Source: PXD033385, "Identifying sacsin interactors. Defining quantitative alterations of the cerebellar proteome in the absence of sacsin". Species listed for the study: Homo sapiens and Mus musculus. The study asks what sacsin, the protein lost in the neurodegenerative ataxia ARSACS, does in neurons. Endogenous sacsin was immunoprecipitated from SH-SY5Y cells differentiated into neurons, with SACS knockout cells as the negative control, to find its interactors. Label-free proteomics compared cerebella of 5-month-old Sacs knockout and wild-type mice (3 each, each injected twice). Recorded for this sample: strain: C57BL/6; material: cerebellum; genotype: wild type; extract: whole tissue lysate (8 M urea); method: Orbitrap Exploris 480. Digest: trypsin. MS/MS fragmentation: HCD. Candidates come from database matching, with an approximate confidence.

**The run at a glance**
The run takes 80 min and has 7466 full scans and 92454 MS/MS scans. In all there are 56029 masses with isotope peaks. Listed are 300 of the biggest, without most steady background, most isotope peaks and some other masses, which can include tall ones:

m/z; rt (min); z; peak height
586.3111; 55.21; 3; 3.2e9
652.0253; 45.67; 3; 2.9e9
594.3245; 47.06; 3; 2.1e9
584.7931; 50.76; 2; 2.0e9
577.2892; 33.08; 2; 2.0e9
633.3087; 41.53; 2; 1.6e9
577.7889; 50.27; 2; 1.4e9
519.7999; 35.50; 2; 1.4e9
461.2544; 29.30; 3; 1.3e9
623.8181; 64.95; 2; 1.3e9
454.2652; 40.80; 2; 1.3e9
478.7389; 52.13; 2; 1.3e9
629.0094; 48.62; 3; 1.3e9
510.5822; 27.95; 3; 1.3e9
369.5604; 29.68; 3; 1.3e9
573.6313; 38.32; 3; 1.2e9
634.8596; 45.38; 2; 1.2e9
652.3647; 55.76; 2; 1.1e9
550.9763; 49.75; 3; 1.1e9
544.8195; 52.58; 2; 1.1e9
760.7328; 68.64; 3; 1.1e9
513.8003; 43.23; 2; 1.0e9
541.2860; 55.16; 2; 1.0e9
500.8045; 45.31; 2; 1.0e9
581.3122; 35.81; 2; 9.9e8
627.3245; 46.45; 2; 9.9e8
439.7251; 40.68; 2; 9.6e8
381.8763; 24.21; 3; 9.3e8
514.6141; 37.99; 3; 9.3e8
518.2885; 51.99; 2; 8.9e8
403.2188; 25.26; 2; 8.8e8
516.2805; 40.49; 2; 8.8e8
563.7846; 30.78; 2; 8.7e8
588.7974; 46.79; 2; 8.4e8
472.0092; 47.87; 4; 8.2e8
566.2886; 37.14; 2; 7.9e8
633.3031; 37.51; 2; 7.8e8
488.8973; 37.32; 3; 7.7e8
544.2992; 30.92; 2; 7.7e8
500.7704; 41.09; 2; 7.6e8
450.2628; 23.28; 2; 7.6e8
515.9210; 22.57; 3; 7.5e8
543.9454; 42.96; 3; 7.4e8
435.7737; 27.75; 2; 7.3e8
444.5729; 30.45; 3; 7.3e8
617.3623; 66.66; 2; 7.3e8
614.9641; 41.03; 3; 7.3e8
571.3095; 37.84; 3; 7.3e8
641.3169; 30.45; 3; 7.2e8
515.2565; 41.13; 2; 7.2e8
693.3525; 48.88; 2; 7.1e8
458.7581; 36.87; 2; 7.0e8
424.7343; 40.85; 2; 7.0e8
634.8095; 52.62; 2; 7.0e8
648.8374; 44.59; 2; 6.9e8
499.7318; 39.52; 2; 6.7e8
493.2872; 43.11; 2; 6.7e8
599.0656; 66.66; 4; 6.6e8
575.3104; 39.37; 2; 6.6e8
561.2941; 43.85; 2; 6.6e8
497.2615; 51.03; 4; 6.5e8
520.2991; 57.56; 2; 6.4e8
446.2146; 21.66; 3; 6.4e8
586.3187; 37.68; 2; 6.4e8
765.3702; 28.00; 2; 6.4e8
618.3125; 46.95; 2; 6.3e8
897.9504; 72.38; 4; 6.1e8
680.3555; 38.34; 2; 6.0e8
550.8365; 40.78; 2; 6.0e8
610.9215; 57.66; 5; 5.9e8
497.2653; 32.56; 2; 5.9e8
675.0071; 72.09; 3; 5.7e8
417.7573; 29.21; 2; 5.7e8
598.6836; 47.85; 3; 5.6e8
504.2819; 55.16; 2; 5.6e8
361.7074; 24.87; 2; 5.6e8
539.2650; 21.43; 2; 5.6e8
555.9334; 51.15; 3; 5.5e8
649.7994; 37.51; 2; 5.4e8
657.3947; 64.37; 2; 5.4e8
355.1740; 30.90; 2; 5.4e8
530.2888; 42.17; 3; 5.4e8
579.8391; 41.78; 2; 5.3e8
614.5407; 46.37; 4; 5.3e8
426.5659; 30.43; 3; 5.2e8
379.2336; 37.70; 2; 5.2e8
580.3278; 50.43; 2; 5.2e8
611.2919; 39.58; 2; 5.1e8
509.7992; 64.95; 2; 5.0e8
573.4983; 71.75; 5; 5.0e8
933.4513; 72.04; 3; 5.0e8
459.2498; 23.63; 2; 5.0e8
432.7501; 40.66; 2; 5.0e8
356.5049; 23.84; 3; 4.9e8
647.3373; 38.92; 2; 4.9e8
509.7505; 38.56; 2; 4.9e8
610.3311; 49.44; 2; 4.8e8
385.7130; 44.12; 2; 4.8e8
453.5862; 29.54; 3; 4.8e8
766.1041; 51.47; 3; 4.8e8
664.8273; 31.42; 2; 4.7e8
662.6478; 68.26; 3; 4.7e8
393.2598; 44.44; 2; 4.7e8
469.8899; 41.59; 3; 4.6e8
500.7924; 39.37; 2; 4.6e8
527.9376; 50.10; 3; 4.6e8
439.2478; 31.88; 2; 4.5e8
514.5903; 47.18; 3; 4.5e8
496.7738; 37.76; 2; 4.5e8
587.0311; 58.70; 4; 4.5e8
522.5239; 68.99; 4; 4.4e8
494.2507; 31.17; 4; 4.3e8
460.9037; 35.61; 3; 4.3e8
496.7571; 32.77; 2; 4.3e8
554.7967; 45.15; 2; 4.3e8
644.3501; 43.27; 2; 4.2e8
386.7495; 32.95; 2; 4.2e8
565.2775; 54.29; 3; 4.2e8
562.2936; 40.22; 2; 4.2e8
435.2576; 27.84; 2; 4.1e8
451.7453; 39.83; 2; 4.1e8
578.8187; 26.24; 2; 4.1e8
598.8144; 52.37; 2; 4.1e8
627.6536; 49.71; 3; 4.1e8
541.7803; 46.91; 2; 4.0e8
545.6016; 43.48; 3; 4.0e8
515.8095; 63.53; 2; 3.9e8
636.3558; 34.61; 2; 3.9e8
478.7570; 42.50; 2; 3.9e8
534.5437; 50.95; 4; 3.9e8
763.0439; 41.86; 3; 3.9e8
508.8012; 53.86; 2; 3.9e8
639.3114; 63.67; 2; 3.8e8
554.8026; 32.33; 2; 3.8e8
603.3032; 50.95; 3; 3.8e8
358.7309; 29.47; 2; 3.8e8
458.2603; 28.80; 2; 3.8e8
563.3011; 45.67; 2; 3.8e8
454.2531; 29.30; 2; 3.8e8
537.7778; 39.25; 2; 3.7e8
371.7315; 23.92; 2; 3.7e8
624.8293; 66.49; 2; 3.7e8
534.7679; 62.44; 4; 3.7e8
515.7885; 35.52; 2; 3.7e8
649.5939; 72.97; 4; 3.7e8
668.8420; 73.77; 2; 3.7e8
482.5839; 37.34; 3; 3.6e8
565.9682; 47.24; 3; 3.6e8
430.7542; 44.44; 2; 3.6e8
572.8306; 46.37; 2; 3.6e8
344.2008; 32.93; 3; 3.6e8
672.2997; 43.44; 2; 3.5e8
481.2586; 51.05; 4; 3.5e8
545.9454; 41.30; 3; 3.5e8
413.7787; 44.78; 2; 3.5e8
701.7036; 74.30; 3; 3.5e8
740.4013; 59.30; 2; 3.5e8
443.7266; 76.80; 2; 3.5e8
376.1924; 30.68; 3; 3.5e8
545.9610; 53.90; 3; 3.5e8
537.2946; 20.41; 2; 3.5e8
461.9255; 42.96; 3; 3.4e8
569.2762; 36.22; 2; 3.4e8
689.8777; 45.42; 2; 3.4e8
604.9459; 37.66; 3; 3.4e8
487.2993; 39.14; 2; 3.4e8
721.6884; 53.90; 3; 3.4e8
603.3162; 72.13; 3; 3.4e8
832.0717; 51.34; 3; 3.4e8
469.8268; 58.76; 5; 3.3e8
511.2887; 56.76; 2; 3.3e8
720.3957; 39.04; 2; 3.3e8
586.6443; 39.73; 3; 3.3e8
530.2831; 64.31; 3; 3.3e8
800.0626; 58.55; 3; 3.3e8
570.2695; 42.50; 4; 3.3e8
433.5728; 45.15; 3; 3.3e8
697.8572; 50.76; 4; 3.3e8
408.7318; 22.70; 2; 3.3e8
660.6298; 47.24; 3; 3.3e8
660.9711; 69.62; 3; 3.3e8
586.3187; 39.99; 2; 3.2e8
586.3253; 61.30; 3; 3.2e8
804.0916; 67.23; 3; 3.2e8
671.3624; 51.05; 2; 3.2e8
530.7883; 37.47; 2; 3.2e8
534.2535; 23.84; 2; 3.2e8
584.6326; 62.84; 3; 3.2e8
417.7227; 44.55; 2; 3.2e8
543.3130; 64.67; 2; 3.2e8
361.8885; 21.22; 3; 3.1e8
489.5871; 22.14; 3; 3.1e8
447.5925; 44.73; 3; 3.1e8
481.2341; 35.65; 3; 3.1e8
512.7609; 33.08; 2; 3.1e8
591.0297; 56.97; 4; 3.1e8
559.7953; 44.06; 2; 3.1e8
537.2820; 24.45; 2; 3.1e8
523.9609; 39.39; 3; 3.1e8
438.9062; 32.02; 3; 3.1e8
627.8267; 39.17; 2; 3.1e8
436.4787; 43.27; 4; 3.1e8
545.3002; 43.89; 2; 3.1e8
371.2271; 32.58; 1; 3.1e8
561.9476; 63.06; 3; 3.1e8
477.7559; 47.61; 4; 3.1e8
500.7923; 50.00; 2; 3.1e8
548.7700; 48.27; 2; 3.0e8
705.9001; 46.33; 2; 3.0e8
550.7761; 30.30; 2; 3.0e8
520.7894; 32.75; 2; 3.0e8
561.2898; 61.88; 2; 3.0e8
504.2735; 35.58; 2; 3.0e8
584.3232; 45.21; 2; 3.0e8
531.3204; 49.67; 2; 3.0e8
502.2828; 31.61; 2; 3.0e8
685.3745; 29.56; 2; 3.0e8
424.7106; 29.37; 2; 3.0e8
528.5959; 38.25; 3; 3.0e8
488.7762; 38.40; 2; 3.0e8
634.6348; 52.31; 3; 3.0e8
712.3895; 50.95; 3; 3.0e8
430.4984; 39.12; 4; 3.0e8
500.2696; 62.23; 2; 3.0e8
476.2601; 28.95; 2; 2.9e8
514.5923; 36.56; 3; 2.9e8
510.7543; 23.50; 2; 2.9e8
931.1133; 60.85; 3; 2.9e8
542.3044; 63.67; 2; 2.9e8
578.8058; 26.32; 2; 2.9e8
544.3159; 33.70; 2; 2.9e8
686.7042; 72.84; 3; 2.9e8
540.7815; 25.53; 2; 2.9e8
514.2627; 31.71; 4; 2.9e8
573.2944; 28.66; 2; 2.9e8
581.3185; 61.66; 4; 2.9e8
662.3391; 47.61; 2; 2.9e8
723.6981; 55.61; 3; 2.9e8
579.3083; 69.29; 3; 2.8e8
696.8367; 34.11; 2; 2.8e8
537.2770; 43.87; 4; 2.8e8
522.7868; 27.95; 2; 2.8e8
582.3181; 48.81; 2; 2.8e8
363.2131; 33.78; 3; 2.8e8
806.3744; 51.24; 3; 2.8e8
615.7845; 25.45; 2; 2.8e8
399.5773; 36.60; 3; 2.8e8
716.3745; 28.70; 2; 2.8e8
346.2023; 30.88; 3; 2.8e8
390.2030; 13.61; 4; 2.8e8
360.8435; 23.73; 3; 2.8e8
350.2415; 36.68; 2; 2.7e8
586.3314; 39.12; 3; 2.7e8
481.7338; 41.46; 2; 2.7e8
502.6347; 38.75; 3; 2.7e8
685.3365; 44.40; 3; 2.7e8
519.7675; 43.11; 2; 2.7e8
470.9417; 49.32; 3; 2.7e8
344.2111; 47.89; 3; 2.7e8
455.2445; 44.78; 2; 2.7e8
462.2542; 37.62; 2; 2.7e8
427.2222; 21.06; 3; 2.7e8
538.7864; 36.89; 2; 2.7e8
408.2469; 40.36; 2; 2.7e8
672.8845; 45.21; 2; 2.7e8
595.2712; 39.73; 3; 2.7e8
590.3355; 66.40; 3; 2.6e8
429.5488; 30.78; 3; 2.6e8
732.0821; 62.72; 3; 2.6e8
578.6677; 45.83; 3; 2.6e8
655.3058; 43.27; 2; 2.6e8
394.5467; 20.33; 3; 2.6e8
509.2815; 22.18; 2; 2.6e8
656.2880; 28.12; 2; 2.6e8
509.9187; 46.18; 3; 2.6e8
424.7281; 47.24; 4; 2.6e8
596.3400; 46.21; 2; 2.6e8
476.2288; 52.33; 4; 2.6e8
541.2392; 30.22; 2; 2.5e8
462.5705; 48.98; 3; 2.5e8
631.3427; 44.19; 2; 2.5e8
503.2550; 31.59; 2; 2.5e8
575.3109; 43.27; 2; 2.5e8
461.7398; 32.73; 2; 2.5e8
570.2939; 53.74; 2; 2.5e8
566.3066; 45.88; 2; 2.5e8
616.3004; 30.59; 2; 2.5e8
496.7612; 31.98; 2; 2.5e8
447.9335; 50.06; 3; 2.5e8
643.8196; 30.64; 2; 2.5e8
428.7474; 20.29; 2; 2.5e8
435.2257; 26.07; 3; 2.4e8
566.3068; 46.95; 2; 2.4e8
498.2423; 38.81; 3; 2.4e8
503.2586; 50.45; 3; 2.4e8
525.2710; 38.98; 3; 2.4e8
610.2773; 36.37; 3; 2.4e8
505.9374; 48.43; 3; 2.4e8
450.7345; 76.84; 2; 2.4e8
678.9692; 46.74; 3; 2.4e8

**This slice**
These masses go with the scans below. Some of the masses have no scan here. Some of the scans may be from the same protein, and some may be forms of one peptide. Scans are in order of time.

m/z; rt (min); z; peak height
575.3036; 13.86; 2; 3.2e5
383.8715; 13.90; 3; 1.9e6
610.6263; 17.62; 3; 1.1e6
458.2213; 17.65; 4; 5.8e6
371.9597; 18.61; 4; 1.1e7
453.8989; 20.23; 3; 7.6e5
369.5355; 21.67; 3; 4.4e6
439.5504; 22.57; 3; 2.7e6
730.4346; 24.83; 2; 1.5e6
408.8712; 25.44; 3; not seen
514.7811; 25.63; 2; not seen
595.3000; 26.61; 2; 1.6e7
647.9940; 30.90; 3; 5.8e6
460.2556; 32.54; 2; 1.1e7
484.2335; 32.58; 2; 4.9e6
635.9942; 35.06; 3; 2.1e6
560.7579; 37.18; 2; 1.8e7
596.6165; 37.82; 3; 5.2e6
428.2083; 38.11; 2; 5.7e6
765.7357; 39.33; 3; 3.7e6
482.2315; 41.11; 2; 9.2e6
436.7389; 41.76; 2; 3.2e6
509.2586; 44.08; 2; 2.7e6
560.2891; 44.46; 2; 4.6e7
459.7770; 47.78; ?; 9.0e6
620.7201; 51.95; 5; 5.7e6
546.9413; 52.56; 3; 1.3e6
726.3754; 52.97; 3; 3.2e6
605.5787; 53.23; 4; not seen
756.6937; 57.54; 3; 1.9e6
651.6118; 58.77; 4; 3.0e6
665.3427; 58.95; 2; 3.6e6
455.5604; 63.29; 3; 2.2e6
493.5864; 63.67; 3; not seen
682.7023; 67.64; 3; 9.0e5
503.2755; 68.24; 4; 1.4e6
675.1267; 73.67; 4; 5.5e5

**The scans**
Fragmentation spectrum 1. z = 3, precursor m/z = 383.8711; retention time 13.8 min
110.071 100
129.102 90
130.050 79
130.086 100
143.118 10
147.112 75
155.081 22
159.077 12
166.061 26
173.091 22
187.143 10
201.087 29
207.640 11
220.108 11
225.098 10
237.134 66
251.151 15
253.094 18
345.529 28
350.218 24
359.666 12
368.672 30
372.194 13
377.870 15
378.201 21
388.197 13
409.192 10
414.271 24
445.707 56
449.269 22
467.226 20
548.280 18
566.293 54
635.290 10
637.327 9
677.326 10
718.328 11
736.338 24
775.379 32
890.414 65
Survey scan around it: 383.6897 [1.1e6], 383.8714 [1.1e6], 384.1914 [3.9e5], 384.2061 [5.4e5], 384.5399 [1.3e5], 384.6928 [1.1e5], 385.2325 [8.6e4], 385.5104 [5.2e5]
First choice: DHRPETPGIK
Estimated confidence: 99%
Labelled peaks:
immonium H	110.071
y1-H2O	129.102
y1-NH3	130.086
y1	147.112
int(PG)	155.081
y4^2	207.640
a2	225.098
b2	253.094
y9^3	345.529
b6-H2O^2	359.666
b6^2	368.672
p-H2O^3	377.870
p-NH3^3	378.201
b3	409.192
y4	414.271
b8^2	445.707
y8^2	449.269
b5	635.290
b6-H2O	718.328
b6	736.338
b8	890.414

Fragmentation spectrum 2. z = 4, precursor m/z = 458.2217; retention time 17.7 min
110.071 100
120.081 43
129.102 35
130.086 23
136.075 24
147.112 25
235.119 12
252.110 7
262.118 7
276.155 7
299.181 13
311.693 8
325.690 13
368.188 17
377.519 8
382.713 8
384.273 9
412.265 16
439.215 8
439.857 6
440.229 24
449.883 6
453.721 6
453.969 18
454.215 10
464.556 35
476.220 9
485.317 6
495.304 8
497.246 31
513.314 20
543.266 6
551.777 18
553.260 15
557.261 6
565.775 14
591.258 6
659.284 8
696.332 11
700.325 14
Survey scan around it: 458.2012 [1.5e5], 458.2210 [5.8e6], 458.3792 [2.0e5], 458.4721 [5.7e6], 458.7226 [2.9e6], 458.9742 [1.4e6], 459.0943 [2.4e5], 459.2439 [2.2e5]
First choice: RAALTHNDNHFNYEK
Estimated confidence: 99%
Labelled peaks:
immonium H	110.071
immonium F	120.081
y1-H2O	129.102
y1-NH3	130.086
immonium Y	136.075
y1	147.112
int(HN)	252.110
int(FN)	262.118
y2	276.155
b3	299.181
b6^2	325.690
b10^3	377.519
b7^2	382.713
a4	384.273
b4	412.265
y3	439.215
y10^3	439.857
b8^2	440.229
p-H2O^4	453.721
p-NH3^4	453.969
p-NH3^4 isotope	454.215
b12^3	464.556
y7^2	476.220
a5	485.317
b5-H2O	495.304
b9^2	497.246
b5	513.314
y4	553.260
b10-NH3^2	557.261
b10^2	565.775
y10^2	659.284
b12^2	696.332
y5	700.325

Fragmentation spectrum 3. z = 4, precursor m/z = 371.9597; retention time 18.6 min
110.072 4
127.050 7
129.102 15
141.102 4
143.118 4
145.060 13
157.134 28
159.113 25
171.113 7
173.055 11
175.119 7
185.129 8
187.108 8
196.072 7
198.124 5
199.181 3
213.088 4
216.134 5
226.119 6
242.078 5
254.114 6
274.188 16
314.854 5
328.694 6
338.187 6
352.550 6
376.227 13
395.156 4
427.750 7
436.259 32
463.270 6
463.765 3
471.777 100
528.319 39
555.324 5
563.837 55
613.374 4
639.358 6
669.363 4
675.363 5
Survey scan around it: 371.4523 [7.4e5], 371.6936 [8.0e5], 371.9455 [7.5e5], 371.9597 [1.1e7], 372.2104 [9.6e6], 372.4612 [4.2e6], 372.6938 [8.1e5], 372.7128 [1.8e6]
First choice: DGSVAIASKPREVR
Estimated confidence: 99%
Labelled peaks:
int(VA-CO)	143.118
a2	145.060
int(AI-CO)	157.134
int(SV-CO)	159.113
int(VA)	171.113
b2	173.055
y1	175.119
int(AI)	185.129
int(SV)	187.108
int(SK-H2O)	198.124
int(SK)	216.134
b3-H2O	242.078
y2	274.188
y8^3	314.854
y5^2	328.694
y9^3	352.550
y10^3	376.227
y7-NH3^2	427.750
y7^2	436.259
y8^2	471.777
y9^2	528.319
y10-NH3^2	555.324
y10^2	563.837
y11^2	613.374
y5-NH3	639.358

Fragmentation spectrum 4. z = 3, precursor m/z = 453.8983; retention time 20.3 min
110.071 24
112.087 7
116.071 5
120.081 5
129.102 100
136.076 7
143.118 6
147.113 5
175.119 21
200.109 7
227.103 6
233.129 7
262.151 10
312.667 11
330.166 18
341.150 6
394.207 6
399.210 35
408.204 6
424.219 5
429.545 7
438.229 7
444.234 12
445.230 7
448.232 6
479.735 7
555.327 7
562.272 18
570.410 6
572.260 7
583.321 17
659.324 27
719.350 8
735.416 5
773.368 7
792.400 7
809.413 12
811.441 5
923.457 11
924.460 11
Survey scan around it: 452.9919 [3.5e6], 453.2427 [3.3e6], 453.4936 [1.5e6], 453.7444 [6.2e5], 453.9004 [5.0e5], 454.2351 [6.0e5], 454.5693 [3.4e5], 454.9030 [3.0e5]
First choice: unassigned

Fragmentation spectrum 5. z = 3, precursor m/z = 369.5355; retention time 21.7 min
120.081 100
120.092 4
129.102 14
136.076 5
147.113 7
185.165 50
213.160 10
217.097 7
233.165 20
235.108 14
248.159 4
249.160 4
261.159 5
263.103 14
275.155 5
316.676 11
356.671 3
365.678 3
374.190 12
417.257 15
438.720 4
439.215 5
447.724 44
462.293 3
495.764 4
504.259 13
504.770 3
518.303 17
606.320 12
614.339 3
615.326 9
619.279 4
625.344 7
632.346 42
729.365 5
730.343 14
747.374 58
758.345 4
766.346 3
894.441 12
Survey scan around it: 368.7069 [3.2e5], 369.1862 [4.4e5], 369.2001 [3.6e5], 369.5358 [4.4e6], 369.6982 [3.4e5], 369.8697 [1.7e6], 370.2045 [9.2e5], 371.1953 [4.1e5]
First choice: VLFDNTGRGK
Estimated confidence: 99%
Labelled peaks:
immonium F	120.081
y1-H2O	129.102
y1	147.113
a2	185.165
b2	213.160
int(LF-CO)	233.165
int(FD-CO)	235.108
int(LF)	261.159
int(FD)	263.103
y6^2	316.676
y7-NH3^2	365.678
y7^2	374.190
y4	417.257
y8-H2O^2	438.720
y8-NH3^2	439.215
y8^2	447.724
y5	518.303
y6-H2O	614.339
y6-NH3	615.326
y6	632.346
b7-NH3	730.343
b7	747.374
y8	894.441

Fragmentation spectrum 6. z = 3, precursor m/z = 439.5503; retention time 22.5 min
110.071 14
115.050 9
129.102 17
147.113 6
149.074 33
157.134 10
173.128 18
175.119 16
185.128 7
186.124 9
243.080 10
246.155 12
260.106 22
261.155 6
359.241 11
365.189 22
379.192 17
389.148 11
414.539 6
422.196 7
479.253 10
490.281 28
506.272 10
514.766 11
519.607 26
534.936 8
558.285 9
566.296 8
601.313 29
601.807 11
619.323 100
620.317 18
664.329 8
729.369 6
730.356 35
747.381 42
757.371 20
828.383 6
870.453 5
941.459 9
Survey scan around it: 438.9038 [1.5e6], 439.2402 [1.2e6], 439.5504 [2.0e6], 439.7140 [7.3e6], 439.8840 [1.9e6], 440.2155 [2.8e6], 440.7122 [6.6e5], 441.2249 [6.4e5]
First choice: GGSSASLHNSLMR
Estimated confidence: 99%
Labelled peaks:
immonium H	110.071
b2	115.050
y1	175.119
y6^2	379.192
y8^2	479.253
y4	506.272
y9^2	514.766
y10^2	558.285
y11^2	601.807
y5	620.317
y6	757.371
y7	870.453
Probable second peptide in the scan: MQEMIAR [z=2] - y2 246.155, b2 260.106, y3 359.241, b3 389.148, y4 490.281, y5 619.323, y6 747.381

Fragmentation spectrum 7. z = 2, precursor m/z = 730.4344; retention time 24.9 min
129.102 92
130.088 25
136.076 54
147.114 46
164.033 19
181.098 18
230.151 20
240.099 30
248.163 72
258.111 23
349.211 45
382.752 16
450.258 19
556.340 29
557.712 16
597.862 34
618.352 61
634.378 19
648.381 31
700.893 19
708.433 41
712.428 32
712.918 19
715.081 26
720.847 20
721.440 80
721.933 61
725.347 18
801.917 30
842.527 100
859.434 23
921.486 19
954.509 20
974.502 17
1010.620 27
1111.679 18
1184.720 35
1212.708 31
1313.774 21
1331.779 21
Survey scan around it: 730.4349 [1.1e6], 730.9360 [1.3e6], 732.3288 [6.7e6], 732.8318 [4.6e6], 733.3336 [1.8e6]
First choice: KFSRPLLPATTTK
Estimated confidence: 99%
Labelled peaks:
y1-H2O	129.102
y1-NH3	130.088
y1	147.114
y2-H2O	230.151
y2	248.163
y3	349.211
y4	450.258
b10^2	556.340
b11-H2O^2	597.862
y6	618.352
b12-H2O^2	648.381
b6-NH3	712.428
p-H2O^2	721.440
p-NH3^2	721.933
b7	842.527
b9	1010.620
b10	1111.679
y11	1184.720
b11	1212.708
b12	1313.774
y12	1331.779

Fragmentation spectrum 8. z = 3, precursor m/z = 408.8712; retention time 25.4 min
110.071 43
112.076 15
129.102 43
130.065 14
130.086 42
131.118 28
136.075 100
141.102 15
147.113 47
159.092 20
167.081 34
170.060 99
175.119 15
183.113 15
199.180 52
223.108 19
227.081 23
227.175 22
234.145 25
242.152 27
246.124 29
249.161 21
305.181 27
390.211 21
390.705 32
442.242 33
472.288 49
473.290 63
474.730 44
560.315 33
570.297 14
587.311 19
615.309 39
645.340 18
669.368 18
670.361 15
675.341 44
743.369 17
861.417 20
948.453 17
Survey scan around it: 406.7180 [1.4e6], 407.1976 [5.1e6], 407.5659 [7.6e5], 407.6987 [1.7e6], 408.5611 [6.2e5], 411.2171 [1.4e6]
First choice: LYSWDQREK
Estimated confidence: 99%
Labelled peaks:
y1-H2O	129.102
y1-NH3	130.086
immonium Y	136.075
y1	147.113
immonium W	159.092
a2	249.161
y7^2	474.730
y4	560.315
y5	675.341
y6	861.417
y7	948.453

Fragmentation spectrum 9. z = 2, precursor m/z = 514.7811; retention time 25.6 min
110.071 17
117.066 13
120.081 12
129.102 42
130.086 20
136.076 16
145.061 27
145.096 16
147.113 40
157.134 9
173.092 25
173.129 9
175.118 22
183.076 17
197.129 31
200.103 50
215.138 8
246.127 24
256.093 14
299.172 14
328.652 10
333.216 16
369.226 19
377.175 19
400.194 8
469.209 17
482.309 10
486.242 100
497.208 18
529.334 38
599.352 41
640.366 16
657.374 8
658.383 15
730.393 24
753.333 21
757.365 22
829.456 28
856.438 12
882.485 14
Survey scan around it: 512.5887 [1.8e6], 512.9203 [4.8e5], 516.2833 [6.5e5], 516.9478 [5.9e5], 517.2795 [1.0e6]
First choice: AQVMPNGALK
Estimated confidence: 90%
Labelled peaks:
y1-H2O	129.102
y1-NH3	130.086
y1	147.113
b2-NH3	183.076
b2	200.103
b3	299.172
y6	599.352
y7	730.393
y8	829.456
Probable second peptide in the scan: TAVC(cam)DIPPR [z=2] - b2 173.092, y1 175.118, y3 369.226, y4 482.309, y6 757.365, y7 856.438

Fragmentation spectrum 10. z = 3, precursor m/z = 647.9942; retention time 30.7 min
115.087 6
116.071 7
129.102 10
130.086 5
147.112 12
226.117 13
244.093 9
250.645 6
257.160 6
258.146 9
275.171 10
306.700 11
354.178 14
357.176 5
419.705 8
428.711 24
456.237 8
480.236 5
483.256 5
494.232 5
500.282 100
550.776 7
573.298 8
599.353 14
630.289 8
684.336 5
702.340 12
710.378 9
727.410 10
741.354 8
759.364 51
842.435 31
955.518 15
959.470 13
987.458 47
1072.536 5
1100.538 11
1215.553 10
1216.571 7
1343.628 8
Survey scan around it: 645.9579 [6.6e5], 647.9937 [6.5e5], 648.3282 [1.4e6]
First choice: LRSSEEGPMLDQVPQQK
Estimated confidence: 99%
Labelled peaks:
y1-H2O	129.102
y1-NH3	130.086
y1	147.112
int(PQ)	226.117
int(DQ)	244.093
y4^2	250.645
y2-H2O	257.160
y2-NH3	258.146
y2	275.171
int(PQQ)	354.178
int(LDQ)	357.176
b8-H2O^2	419.705
b8^2	428.711
y4-NH3	483.256
b9^2	494.232
y4	500.282
b10^2	550.776
b5	573.298
y5	599.353
b6-H2O	684.336
b6	702.340
y6-NH3	710.378
y6	727.410
b7-H2O	741.354
b7	759.364
y7	842.435
y8	955.518
b9	987.458
b10	1100.538
b11	1215.553
b12	1343.628

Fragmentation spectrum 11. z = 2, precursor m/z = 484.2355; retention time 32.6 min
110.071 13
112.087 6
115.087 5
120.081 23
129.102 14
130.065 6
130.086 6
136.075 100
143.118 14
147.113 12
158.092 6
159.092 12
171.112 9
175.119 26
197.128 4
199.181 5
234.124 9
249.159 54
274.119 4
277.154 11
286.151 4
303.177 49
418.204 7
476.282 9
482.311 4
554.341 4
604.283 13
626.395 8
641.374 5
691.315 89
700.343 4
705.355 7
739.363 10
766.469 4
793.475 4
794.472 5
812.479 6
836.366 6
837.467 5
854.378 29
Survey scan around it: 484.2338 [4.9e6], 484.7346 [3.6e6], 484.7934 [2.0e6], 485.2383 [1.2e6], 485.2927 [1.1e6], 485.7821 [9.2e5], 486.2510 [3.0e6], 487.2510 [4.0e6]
Compared with scan 8, the neutral mass is about 257.14 Da lighter. Shifted by that mass: that scan's y4 to 303.177 (y2 here), y5 to 418.204 (y3 here), y6 to 604.283 (y4 here), y7 to 691.315 (y5 here).
First choice: LYSWDQR
Estimated confidence: 99%
Labelled peaks:
immonium R-NH3	112.087
immonium Y	136.075
y1-NH3	158.092
immonium W	159.092
y1	175.119
a2	249.159
int(SW)	274.119
b2	277.154
y2-NH3	286.151
y2	303.177
y3	418.204
y4	604.283
y5	691.315
y6-H2O	836.366
y6	854.378

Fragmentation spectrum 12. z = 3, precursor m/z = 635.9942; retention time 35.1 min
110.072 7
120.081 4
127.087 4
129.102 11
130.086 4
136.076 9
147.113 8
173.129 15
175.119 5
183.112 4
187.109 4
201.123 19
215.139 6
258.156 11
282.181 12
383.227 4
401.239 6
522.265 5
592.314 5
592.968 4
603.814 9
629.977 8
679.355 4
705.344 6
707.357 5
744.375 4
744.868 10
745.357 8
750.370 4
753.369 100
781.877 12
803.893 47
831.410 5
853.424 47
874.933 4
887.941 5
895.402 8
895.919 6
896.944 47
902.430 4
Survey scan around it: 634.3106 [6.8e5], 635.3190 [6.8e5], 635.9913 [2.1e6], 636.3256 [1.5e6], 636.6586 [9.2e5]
First choice: LSVTPSDRTAELNSYPR
Estimated confidence: 90%
Labelled peaks:
immonium Y	136.076
a2	173.129
y1	175.119
b2-H2O	183.112
int(SV)	187.109
b2	201.123
int(RT)	258.156
b3-H2O	282.181
b4-H2O	383.227
b4	401.239
y4	522.265
y10^2	603.814
y13^2	753.369
y14^2	803.893
y15^2	853.424
y16-H2O^2	887.941
y16^2	896.944

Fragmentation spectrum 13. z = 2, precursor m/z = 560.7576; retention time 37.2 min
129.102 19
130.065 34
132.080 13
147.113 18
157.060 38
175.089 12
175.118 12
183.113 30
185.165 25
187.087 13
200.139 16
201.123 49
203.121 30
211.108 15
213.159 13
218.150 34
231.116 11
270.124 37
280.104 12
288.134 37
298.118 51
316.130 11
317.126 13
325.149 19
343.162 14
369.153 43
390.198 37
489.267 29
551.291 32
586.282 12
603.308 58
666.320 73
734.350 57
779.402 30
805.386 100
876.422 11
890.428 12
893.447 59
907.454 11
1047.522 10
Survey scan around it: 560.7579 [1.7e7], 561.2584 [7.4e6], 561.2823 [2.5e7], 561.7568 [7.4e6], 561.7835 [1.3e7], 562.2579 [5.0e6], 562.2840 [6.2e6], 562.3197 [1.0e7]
First choice: EWAMNVGDAK
Estimated confidence: 99%
Labelled peaks:
y1-H2O	129.102
y1	147.113
y2-H2O	200.139
y2-NH3	201.123
y2	218.150
a2	288.134
b2-H2O	298.118
b2	316.130
int(AMN)	317.126
int(VGDA)	343.162
b3-H2O	369.153
y4	390.198
y5	489.267
y6-NH3	586.282
y6	603.308
y7	734.350
y8	805.386

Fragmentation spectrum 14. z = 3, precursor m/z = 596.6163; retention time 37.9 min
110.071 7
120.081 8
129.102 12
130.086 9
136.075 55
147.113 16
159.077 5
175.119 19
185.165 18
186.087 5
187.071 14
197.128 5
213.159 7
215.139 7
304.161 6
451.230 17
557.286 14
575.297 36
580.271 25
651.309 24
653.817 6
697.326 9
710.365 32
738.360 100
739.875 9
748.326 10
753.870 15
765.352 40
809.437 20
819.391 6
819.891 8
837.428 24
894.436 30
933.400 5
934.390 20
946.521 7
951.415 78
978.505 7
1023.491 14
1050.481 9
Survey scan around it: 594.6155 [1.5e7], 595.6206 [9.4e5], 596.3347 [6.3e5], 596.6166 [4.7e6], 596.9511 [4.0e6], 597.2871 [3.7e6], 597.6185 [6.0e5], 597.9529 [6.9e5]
First choice: RMISSYVGENAEFER
Estimated confidence: 99%
Labelled peaks:
immonium F	120.081
immonium Y	136.075
int(GE-CO)	159.077
y1	175.119
int(NA)	186.087
int(GE)	187.071
y2	304.161
y3	451.230
b5-H2O	557.286
b5	575.297
y4	580.271
y5	651.309
a6	710.365
b6	738.360
y6-NH3	748.326
y6	765.352
a7	809.437
b7	837.428
y8-H2O	933.400
y8-NH3	934.390
y8	951.415
b9	1023.491
y9	1050.481

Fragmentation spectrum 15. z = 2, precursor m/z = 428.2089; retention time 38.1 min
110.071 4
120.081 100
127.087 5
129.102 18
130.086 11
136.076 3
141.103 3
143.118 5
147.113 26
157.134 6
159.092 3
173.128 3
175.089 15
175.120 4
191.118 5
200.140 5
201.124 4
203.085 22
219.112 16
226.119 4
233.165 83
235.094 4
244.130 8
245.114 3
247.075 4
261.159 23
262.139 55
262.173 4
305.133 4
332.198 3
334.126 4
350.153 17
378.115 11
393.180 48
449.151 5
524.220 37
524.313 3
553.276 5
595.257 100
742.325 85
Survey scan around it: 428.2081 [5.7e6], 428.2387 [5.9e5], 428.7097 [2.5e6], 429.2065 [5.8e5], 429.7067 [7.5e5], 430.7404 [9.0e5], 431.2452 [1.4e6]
First choice: IFAMMDK
Estimated confidence: 99%
Labelled peaks:
immonium F	120.081
y1-H2O	129.102
y1-NH3	130.086
y1	147.113
int(AM-CO)	175.089
int(FA-CO)	191.118
int(AM)	203.085
int(FA)	219.112
a2	233.165
y2-H2O	244.130
y2-NH3	245.114
int(MD)	247.075
b2	261.159
y2	262.139
b3	332.198
int(AMM)	334.126
int(FAM)	350.153
int(MMD)	378.115
y3	393.180
int(AMMD)	449.151
y4	524.220
y5	595.257
y6	742.325

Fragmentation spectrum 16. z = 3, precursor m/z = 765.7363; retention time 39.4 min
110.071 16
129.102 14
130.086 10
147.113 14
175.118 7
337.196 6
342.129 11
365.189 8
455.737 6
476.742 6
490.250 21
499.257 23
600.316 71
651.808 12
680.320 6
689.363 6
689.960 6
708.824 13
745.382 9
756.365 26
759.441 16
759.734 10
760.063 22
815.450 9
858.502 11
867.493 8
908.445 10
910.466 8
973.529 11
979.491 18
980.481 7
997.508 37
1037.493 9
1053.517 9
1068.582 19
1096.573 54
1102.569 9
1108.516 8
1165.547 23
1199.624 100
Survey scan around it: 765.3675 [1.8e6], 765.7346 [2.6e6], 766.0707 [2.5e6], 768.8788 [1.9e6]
First choice: NDIRPLSNSVPEDVGKADQLK
Estimated confidence: 90%
Labelled peaks:
y1-H2O	129.102
y1-NH3	130.086
y1	147.113
int(PED)	342.129
b8^2	455.737
b9-H2O^2	490.250
b4	499.257
y11^2	600.316
y7	759.441
p-H2O^3	759.734
p-NH3^3	760.063
y8	858.502
b8	910.466
y9	973.529
b9-H2O	979.491
b9-NH3	980.481
b9	997.508
a10	1068.582
b10	1096.573
y10	1102.569
y11	1199.624

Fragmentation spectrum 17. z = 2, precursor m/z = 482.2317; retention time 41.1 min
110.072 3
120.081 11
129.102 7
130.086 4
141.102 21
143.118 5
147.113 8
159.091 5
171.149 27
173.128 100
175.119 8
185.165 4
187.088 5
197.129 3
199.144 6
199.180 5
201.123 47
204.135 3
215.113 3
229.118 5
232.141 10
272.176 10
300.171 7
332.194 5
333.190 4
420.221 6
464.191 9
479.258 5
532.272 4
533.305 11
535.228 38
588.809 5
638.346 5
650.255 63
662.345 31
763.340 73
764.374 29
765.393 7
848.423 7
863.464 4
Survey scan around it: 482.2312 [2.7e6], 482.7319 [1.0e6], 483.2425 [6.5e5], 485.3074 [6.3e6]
First choice: LSIGEEC(cam)R
Estimated confidence: 90%
Labelled peaks:
a2	173.128
y1	175.119
b2	201.123
y3	464.191
y5	650.255
y6	763.340

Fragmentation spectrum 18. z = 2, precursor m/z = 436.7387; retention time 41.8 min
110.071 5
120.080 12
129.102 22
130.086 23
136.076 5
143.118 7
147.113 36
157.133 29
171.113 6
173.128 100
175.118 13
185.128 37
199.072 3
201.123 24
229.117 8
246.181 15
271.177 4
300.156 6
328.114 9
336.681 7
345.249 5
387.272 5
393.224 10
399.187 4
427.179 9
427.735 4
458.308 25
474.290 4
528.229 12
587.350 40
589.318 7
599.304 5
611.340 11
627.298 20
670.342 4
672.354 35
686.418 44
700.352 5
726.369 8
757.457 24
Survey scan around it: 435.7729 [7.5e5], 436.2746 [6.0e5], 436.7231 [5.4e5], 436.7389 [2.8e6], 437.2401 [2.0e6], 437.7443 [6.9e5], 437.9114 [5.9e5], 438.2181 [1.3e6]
First choice: DIGP(ox)EVVK
Estimated confidence: 75%
Labelled peaks:
y1-H2O	129.102
y1-NH3	130.086
y1	147.113
a2	201.123
b2	229.117
y2	246.181
y3	345.249
b4	399.187
p-H2O^2	427.735
y4	474.290
b5	528.229
a6	599.304
b6	627.298
b7	726.369

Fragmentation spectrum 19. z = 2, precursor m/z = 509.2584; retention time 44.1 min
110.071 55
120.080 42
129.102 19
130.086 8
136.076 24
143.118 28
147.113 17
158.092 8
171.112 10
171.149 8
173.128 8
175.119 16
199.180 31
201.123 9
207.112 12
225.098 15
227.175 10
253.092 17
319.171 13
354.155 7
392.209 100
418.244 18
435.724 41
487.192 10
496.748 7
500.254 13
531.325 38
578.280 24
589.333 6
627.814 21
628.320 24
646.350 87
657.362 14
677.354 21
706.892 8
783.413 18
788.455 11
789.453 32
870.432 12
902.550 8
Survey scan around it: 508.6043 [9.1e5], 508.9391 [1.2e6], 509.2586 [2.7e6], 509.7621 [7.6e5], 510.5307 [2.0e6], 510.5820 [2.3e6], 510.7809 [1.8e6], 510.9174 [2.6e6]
First choice: FSHDLVSGR
Estimated confidence: 99%
Labelled peaks:
immonium H	110.071
immonium F	120.080
y1-NH3	158.092
y1	175.119
a2	207.112
int(SH)	225.098
int(HD)	253.092
y3	319.171
b3-H2O	354.155
y7^2	392.209
y4	418.244
y8^2	435.724
b4	487.192
p-H2O^2	500.254
y5	531.325
y6	646.350
y7	783.413
y8	870.432

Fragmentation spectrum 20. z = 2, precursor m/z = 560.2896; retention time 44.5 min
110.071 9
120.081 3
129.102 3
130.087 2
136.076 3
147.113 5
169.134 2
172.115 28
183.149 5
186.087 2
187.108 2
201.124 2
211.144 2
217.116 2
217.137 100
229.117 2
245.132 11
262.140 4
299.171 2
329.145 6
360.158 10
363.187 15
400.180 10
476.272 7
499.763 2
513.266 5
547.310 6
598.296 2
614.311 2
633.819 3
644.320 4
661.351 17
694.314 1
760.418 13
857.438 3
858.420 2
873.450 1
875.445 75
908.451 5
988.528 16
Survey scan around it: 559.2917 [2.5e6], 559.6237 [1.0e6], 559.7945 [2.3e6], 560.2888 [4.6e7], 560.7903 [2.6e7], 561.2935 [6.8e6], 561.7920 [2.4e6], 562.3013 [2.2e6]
First choice: MIDVNALTDK
Estimated confidence: 99%
Labelled peaks:
y1-H2O	129.102
y1-NH3	130.087
y1	147.113
int(NA)	186.087
int(ID-CO)	201.124
a2	217.137
int(ID)	229.117
b2	245.132
y2	262.140
int(NAL)	299.171
int(DVN)	329.145
b3	360.158
y3	363.187
int(DVNA)	400.180
y4	476.272
y5	547.310
y6	661.351
y7	760.418
y8-H2O	857.438
y8-NH3	858.420
y8	875.445
y9	988.528

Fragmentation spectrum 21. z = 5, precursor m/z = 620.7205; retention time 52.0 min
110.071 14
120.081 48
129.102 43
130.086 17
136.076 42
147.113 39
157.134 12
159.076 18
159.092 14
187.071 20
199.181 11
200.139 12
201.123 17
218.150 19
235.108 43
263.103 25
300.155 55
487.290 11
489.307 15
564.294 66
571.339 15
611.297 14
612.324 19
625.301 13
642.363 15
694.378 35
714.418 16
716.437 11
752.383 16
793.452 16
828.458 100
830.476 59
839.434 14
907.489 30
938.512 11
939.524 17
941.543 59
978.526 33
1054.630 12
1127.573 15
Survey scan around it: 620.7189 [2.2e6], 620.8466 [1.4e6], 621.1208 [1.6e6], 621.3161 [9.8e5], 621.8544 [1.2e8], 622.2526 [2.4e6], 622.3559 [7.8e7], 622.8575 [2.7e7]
First choice: GEWIKPGAVVIDC(cam)GINYVPDDTKPNGRK at M+1
Estimated confidence: 90%
Labelled peaks:
y1-H2O	129.102
y1-NH3	130.086
immonium Y	136.076
y1	147.113
a2	159.076
immonium W	159.092
b2	187.071
y10^2	564.294
y5	571.339
y13^2	752.383
b8	839.434
b9	938.512
b9 isotope	939.524
y10	1127.573

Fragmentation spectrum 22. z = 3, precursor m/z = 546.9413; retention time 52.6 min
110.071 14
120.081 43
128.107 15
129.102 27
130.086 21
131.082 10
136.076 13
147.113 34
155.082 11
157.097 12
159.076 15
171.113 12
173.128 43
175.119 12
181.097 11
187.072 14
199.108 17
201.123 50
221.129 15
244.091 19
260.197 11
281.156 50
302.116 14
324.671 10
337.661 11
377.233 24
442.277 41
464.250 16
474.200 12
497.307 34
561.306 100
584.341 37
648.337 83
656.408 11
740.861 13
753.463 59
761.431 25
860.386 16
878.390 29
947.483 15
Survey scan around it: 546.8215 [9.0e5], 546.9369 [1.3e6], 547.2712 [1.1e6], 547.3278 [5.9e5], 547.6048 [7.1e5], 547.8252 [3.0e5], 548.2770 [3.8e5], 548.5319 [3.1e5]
First choice: VTN(deam)GAFTGEISPGM(ox)IK
Estimated confidence: 55%
Alternative assignments: VTN(deam)GAFTGEISP(ox)GMIK 35%
The site of the modification is ambiguous.
Labelled peaks for the leading candidate:
immonium F	120.081
y1-H2O	129.102
y1-NH3	130.086
int(TG-CO)	131.082
y1	147.113
int(PG)	155.082
int(TG)	159.076
a2	173.128
int(GE)	187.072
b2	201.123
int(N(deam)GA)	244.091
y2	260.197
y5^2	281.156
int(PGM(ox))	302.116
y6^2	324.671
y4	464.250
y5-CH4SO	497.307
y5	561.306
y6-CH4SO	584.341
y6	648.337
b9-H2O	860.386
b9	878.390
y9	947.483

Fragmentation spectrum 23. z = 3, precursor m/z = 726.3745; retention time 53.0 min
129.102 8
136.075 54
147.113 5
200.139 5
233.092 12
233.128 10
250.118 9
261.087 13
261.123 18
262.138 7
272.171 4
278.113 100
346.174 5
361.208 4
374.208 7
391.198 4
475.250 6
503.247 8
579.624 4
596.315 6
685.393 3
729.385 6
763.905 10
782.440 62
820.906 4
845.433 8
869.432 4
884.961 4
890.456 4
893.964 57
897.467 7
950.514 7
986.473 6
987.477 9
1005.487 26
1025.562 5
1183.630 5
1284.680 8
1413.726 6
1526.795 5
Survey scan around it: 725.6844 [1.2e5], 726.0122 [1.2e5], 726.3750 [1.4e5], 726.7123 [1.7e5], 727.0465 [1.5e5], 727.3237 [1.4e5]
First choice: YNIPYIETSAKDPPLNVDK
Estimated confidence: 99%
Labelled peaks:
y1-H2O	129.102
immonium Y	136.075
y1	147.113
int(AK)	200.139
int(PY-CO)	233.128
a2	250.118
b2-NH3	261.087
int(PY)	261.123
y2	262.138
b2	278.113
y3	361.208
int(IPY)	374.208
b3	391.198
y4	475.250
int(PYIE)	503.247
y16^3	596.315
y6	685.393
y14^2	763.905
y7	782.440
y15^2	845.433
y16-H2O^2	884.961
y16^2	893.964
y8	897.467
y17^2	950.514
y9	1025.562
y11	1183.630
y12	1284.680
y13	1413.726
y14	1526.795

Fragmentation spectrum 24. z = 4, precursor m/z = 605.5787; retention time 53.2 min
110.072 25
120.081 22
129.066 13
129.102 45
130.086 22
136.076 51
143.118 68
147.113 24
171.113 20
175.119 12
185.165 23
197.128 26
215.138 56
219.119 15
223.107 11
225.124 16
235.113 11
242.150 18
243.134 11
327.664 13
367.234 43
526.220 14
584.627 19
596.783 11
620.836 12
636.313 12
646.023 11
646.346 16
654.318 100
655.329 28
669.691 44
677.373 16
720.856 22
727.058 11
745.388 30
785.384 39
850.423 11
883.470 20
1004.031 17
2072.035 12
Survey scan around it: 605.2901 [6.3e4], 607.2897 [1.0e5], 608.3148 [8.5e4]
First choice: ELGIAGLYLHSKLEQIPEGSHK
Estimated confidence: 90%
Labelled peaks:
immonium H	110.072
int(AG)	129.066
y1-H2O	129.102
y1-NH3	130.086
immonium Y	136.076
int(LG-CO)	143.118
y1	147.113
int(LG)	171.113
a2	215.138
b2-H2O	225.124
int(QI)	242.150
b2	243.134
y6^2	327.664
y6-H2O	636.313
y17^3	646.023
y6	654.318
y18^3	669.691
y13^2	745.388
y15^2	883.470
y18^2	1004.031

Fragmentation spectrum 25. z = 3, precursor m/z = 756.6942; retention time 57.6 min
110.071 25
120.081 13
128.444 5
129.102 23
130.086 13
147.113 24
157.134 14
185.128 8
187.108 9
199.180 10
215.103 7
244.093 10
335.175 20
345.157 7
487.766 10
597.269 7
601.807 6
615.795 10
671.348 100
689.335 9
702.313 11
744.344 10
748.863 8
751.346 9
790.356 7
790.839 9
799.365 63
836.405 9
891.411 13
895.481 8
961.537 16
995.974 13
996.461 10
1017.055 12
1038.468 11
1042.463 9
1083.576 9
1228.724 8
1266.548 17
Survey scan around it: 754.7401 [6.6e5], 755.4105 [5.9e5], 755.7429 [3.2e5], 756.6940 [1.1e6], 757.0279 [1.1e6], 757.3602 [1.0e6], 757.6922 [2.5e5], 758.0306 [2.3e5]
First choice: ALSQRDPPHNNFFFFDGMK
Estimated confidence: 99%
Labelled peaks:
immonium H	110.071
immonium F	120.081
y1-H2O	129.102
y1-NH3	130.086
y1	147.113
a2	157.134
b2	185.128
y3	335.175
y5	597.269
b11^2	615.795
b6	671.348
b12^2	689.335
y11^2	702.313
y6	744.344
y13-H2O^2	790.356
y13-NH3^2	790.839
y13^2	799.365
b14^2	836.405
y7	891.411
b17^2	995.974
y8	1038.468
y17^2	1042.463
y10	1266.548

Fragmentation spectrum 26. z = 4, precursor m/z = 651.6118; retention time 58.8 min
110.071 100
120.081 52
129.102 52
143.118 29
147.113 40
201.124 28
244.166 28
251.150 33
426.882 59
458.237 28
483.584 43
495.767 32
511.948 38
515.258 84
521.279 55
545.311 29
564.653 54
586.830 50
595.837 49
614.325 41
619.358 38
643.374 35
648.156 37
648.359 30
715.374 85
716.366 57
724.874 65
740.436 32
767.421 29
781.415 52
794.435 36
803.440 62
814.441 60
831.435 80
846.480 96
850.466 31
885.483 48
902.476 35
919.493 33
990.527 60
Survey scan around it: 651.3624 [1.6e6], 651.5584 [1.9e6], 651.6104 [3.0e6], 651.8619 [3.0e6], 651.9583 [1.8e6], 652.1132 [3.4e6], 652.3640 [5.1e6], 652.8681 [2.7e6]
First choice: RAVLAHVDVQTLSSQLAVTVGPGER
Estimated confidence: 90%
Labelled peaks:
immonium H	110.071
y4	458.237
y5	515.258
b10^2	545.311
b11-H2O^2	586.830
b11^2	595.837
y6	614.325
b12-H2O^2	643.374
y7	715.374
b15-H2O^2	794.435
b15^2	803.440
y8	814.441
y9	885.483

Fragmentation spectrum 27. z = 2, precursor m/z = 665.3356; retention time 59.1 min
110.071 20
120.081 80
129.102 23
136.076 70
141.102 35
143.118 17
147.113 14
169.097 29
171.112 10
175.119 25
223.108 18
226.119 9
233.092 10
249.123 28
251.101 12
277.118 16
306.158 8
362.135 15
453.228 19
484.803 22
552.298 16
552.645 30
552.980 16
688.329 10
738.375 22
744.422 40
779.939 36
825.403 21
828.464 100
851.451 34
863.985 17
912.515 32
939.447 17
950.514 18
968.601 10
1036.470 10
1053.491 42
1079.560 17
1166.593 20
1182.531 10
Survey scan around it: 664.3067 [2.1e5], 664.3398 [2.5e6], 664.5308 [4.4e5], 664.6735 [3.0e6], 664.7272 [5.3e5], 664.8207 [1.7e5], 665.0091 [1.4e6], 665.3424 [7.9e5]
First choice: YSEVSFLELDK
Estimated confidence: 90%
Labelled peaks:
immonium F	120.081
y1-H2O	129.102
immonium Y	136.076
y1	147.113
a2	223.108
b2-H2O	233.092
b2	251.101
b3-H2O	362.135
y7	851.451
y8	950.514
y9	1079.560
y10	1166.593

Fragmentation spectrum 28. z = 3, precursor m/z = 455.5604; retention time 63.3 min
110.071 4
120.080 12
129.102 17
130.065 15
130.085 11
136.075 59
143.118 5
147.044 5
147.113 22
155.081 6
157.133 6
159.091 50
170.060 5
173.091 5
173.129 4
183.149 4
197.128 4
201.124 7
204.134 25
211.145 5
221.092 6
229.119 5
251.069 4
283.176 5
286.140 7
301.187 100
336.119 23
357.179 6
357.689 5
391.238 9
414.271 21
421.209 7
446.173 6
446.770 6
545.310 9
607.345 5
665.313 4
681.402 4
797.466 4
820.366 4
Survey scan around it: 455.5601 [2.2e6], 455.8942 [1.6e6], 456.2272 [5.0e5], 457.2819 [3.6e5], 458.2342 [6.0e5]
First choice: YGDLANWMIPGK
Estimated confidence: 99%
Labelled peaks:
y1-H2O	129.102
y1-NH3	130.085
immonium Y	136.075
y1	147.113
int(PG)	155.081
immonium W	159.091
int(IP-CO)	183.149
int(DL-CO)	201.124
y2	204.134
int(IP)	211.145
b2	221.092
int(DL)	229.119
y3-H2O	283.176
int(GDL)	286.140
y3	301.187
b3	336.119
int(GDLA)	357.179
y6-NH3^2	357.689
y4	414.271
y5	545.310
b7	820.366

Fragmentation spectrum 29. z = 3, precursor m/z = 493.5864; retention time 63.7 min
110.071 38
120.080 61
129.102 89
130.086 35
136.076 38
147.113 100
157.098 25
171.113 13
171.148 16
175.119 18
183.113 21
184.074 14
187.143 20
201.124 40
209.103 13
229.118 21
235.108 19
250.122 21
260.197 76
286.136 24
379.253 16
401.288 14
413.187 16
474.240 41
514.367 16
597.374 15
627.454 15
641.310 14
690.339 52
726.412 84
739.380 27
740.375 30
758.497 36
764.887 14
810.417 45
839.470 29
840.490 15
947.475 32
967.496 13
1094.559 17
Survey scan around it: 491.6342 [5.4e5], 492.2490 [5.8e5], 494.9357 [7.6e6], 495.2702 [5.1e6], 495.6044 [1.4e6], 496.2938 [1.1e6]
First choice: VGDIFHAVVQYCK
Estimated confidence: 99%
Labelled peaks:
immonium H	110.071
immonium F	120.080
a2	129.102
y1-NH3	130.086
immonium Y	136.076
y1	147.113
b2	157.098
int(AV)	171.113
int(DI-CO)	201.124
int(HA)	209.103
int(DI)	229.118
y2	250.122
y3	413.187
y8^2	474.240
y12^2	690.339
y6	739.380
b7	740.375
y7	810.417
y8	947.475
y9	1094.559

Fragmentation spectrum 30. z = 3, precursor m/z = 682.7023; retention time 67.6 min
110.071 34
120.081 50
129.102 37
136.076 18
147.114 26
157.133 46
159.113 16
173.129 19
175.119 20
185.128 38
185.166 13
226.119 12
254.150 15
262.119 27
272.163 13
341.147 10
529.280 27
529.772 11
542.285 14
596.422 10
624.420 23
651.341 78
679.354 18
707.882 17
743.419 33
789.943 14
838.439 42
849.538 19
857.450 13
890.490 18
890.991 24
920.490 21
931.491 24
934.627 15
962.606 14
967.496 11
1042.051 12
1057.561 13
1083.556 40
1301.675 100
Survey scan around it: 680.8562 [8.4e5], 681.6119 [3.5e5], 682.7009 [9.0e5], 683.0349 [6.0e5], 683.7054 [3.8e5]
First choice: LASVFNIPFHQINQVYR
Estimated confidence: 99%
Labelled peaks:
immonium H	110.071
immonium F	120.081
immonium Y	136.076
a2	157.133
y1	175.119
b2	185.128
b3-H2O	254.150
int(FN)	262.119
b3	272.163
y8^2	529.280
y10^2	651.341
y5	679.354
y11^2	707.882
y13^2	838.439
y7	920.490
y15^2	931.491
y8	1057.561
y10	1301.675

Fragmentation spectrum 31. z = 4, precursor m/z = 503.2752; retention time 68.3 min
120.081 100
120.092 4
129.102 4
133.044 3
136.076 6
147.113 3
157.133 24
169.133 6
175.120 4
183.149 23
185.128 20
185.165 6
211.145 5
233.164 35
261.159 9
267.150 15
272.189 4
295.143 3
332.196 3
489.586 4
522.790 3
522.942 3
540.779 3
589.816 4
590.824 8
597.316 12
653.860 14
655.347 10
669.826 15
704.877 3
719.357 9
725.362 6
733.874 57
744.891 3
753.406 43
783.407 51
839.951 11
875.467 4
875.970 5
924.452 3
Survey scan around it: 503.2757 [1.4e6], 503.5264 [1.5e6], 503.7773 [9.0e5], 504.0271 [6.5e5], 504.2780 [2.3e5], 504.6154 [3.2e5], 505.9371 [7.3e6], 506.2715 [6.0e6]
First choice: FLALVC(cam)ILREESFERK
Estimated confidence: 99%
Labelled peaks:
immonium F	120.081
y1-H2O	129.102
immonium C(cam)	133.044
y1	147.113
int(LA-CO)	157.133
int(LA)	185.128
a2	233.164
b2	261.159
b3	332.196
y11^3	489.586
y8^2	540.779
y9^2	597.316
y10^2	653.860
y11-NH3^2	725.362
y11^2	733.874
y12^2	783.407
y13^2	839.951
y14^2	875.467
y14^2 isotope	875.970
y7	924.452

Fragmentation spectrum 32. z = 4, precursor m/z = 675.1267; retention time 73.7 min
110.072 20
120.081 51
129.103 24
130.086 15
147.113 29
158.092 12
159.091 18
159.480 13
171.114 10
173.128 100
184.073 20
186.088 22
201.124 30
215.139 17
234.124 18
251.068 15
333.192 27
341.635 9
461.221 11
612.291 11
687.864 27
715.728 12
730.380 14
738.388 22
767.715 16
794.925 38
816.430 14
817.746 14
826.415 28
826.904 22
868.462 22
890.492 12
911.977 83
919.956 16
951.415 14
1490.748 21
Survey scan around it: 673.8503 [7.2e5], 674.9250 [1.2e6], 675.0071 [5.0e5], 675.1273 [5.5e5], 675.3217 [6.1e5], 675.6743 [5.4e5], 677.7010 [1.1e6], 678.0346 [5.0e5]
First choice: no peptide assigned

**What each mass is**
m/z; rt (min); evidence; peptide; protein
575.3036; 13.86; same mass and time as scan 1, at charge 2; DHRPETPGIK; Psd3
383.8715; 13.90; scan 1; DHRPETPGIK; Psd3
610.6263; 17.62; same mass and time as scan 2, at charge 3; RAALTHNDNHFNYEK; Chn2
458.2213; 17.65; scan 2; RAALTHNDNHFNYEK; Chn2
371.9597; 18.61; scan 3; DGSVAIASKPREVR; Oxct1
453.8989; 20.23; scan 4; not assigned; -
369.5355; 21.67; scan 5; VLFDNTGRGK; Ap1m1
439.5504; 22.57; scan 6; GGSSASLHNSLMR; Slc24a2 (or a close relative)
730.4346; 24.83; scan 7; KFSRPLLPATTTK; Psd3
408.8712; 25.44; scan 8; LYSWDQREK; Rp2
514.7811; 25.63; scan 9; AQVMPNGALK; Ube2o
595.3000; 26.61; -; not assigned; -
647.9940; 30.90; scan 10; LRSSEEGPMLDQVPQQK; Map4
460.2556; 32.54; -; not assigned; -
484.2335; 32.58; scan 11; LYSWDQR; Rp2
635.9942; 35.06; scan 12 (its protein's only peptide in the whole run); LSVTPSDRTAELNSYPR; Ksr1 (rests on one peptide)
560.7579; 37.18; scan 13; EWAMNVGDAK; Comt
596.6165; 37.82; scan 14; RMISSYVGENAEFER; Oxct1
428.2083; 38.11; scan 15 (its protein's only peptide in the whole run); IFAMMDK; Ncs1 (rests on one peptide)
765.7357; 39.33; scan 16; NDIRPLSNSVPEDVGKADQLK; Sgtb
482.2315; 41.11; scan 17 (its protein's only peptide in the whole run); LSIGEEC(cam)R; Arid5b (rests on one peptide)
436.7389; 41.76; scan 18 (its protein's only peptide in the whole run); DIGP(ox)EVVK (uncertain); HSD17B4, if the peptide is right (rests on one peptide)
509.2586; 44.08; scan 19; FSHDLVSGR; Ube2o
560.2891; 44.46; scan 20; MIDVNALTDK; Xpnpep1
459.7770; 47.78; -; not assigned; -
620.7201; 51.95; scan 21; GEWIKPGAVVIDC(cam)GINYVPDDTKPNGRK at M+1; Mthfd1
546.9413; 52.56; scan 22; VTN(deam)GAFTGEISPGM(ox)IK (site uncertain); Tpi1
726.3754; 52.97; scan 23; YNIPYIETSAKDPPLNVDK; Mras
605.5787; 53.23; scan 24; ELGIAGLYLHSKLEQIPEGSHK; Map4
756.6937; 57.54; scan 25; ALSQRDPPHNNFFFFDGMK; Sae1
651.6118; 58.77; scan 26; RAVLAHVDVQTLSSQLAVTVGPGER; Igsf8
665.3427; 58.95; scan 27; YSEVSFLELDK; Nrbp2
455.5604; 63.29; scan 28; YGDLANWMIPGK; Oxct1 (or a close relative)
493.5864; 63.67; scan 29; VGDIFHAVVQYCK; Sphkap
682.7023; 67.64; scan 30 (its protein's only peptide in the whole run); LASVFNIPFHQINQVYR; Ubp1 (rests on one peptide)
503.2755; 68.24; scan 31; FLALVC(cam)ILREESFERK; Rragc
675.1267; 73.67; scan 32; not assigned; -

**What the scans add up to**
- Scans 1 and 7: 2 peptides of PH and SEC7 domain-containing protein 3 (Psd3, Q2PFD7). These scans cover residues 903-915 and 1024-1033 of its 1037 residues.
- Scans 3, 14 and 28: 3 peptides of Succinyl-CoA:3-ketoacid coenzyme A transferase 1, mitochondrial (Oxct1, Q9D0K2). These scans cover residues 110-124, 177-190 and 407-418 of its 520 residues. 1 of the peptides could also come from a close relative.
- Scans 8 and 11: 2 peptides of Protein XRP2 (Rp2, Q9EPK2). These scans cover residues 23-31 of its 347 residues.
- Scans 9 and 19: 2 peptides of (E3-independent) E2 ubiquitin-conjugating enzyme UBE2O (Ube2o, Q6ZPJ3). These scans cover residues 56-64 and 1152-1161 of its 1288 residues.
- Scans 10 and 24: 2 peptides of Microtubule-associated protein (Map4, E9PZ43). These scans cover residues 274-290 and 409-430 of its 933 residues.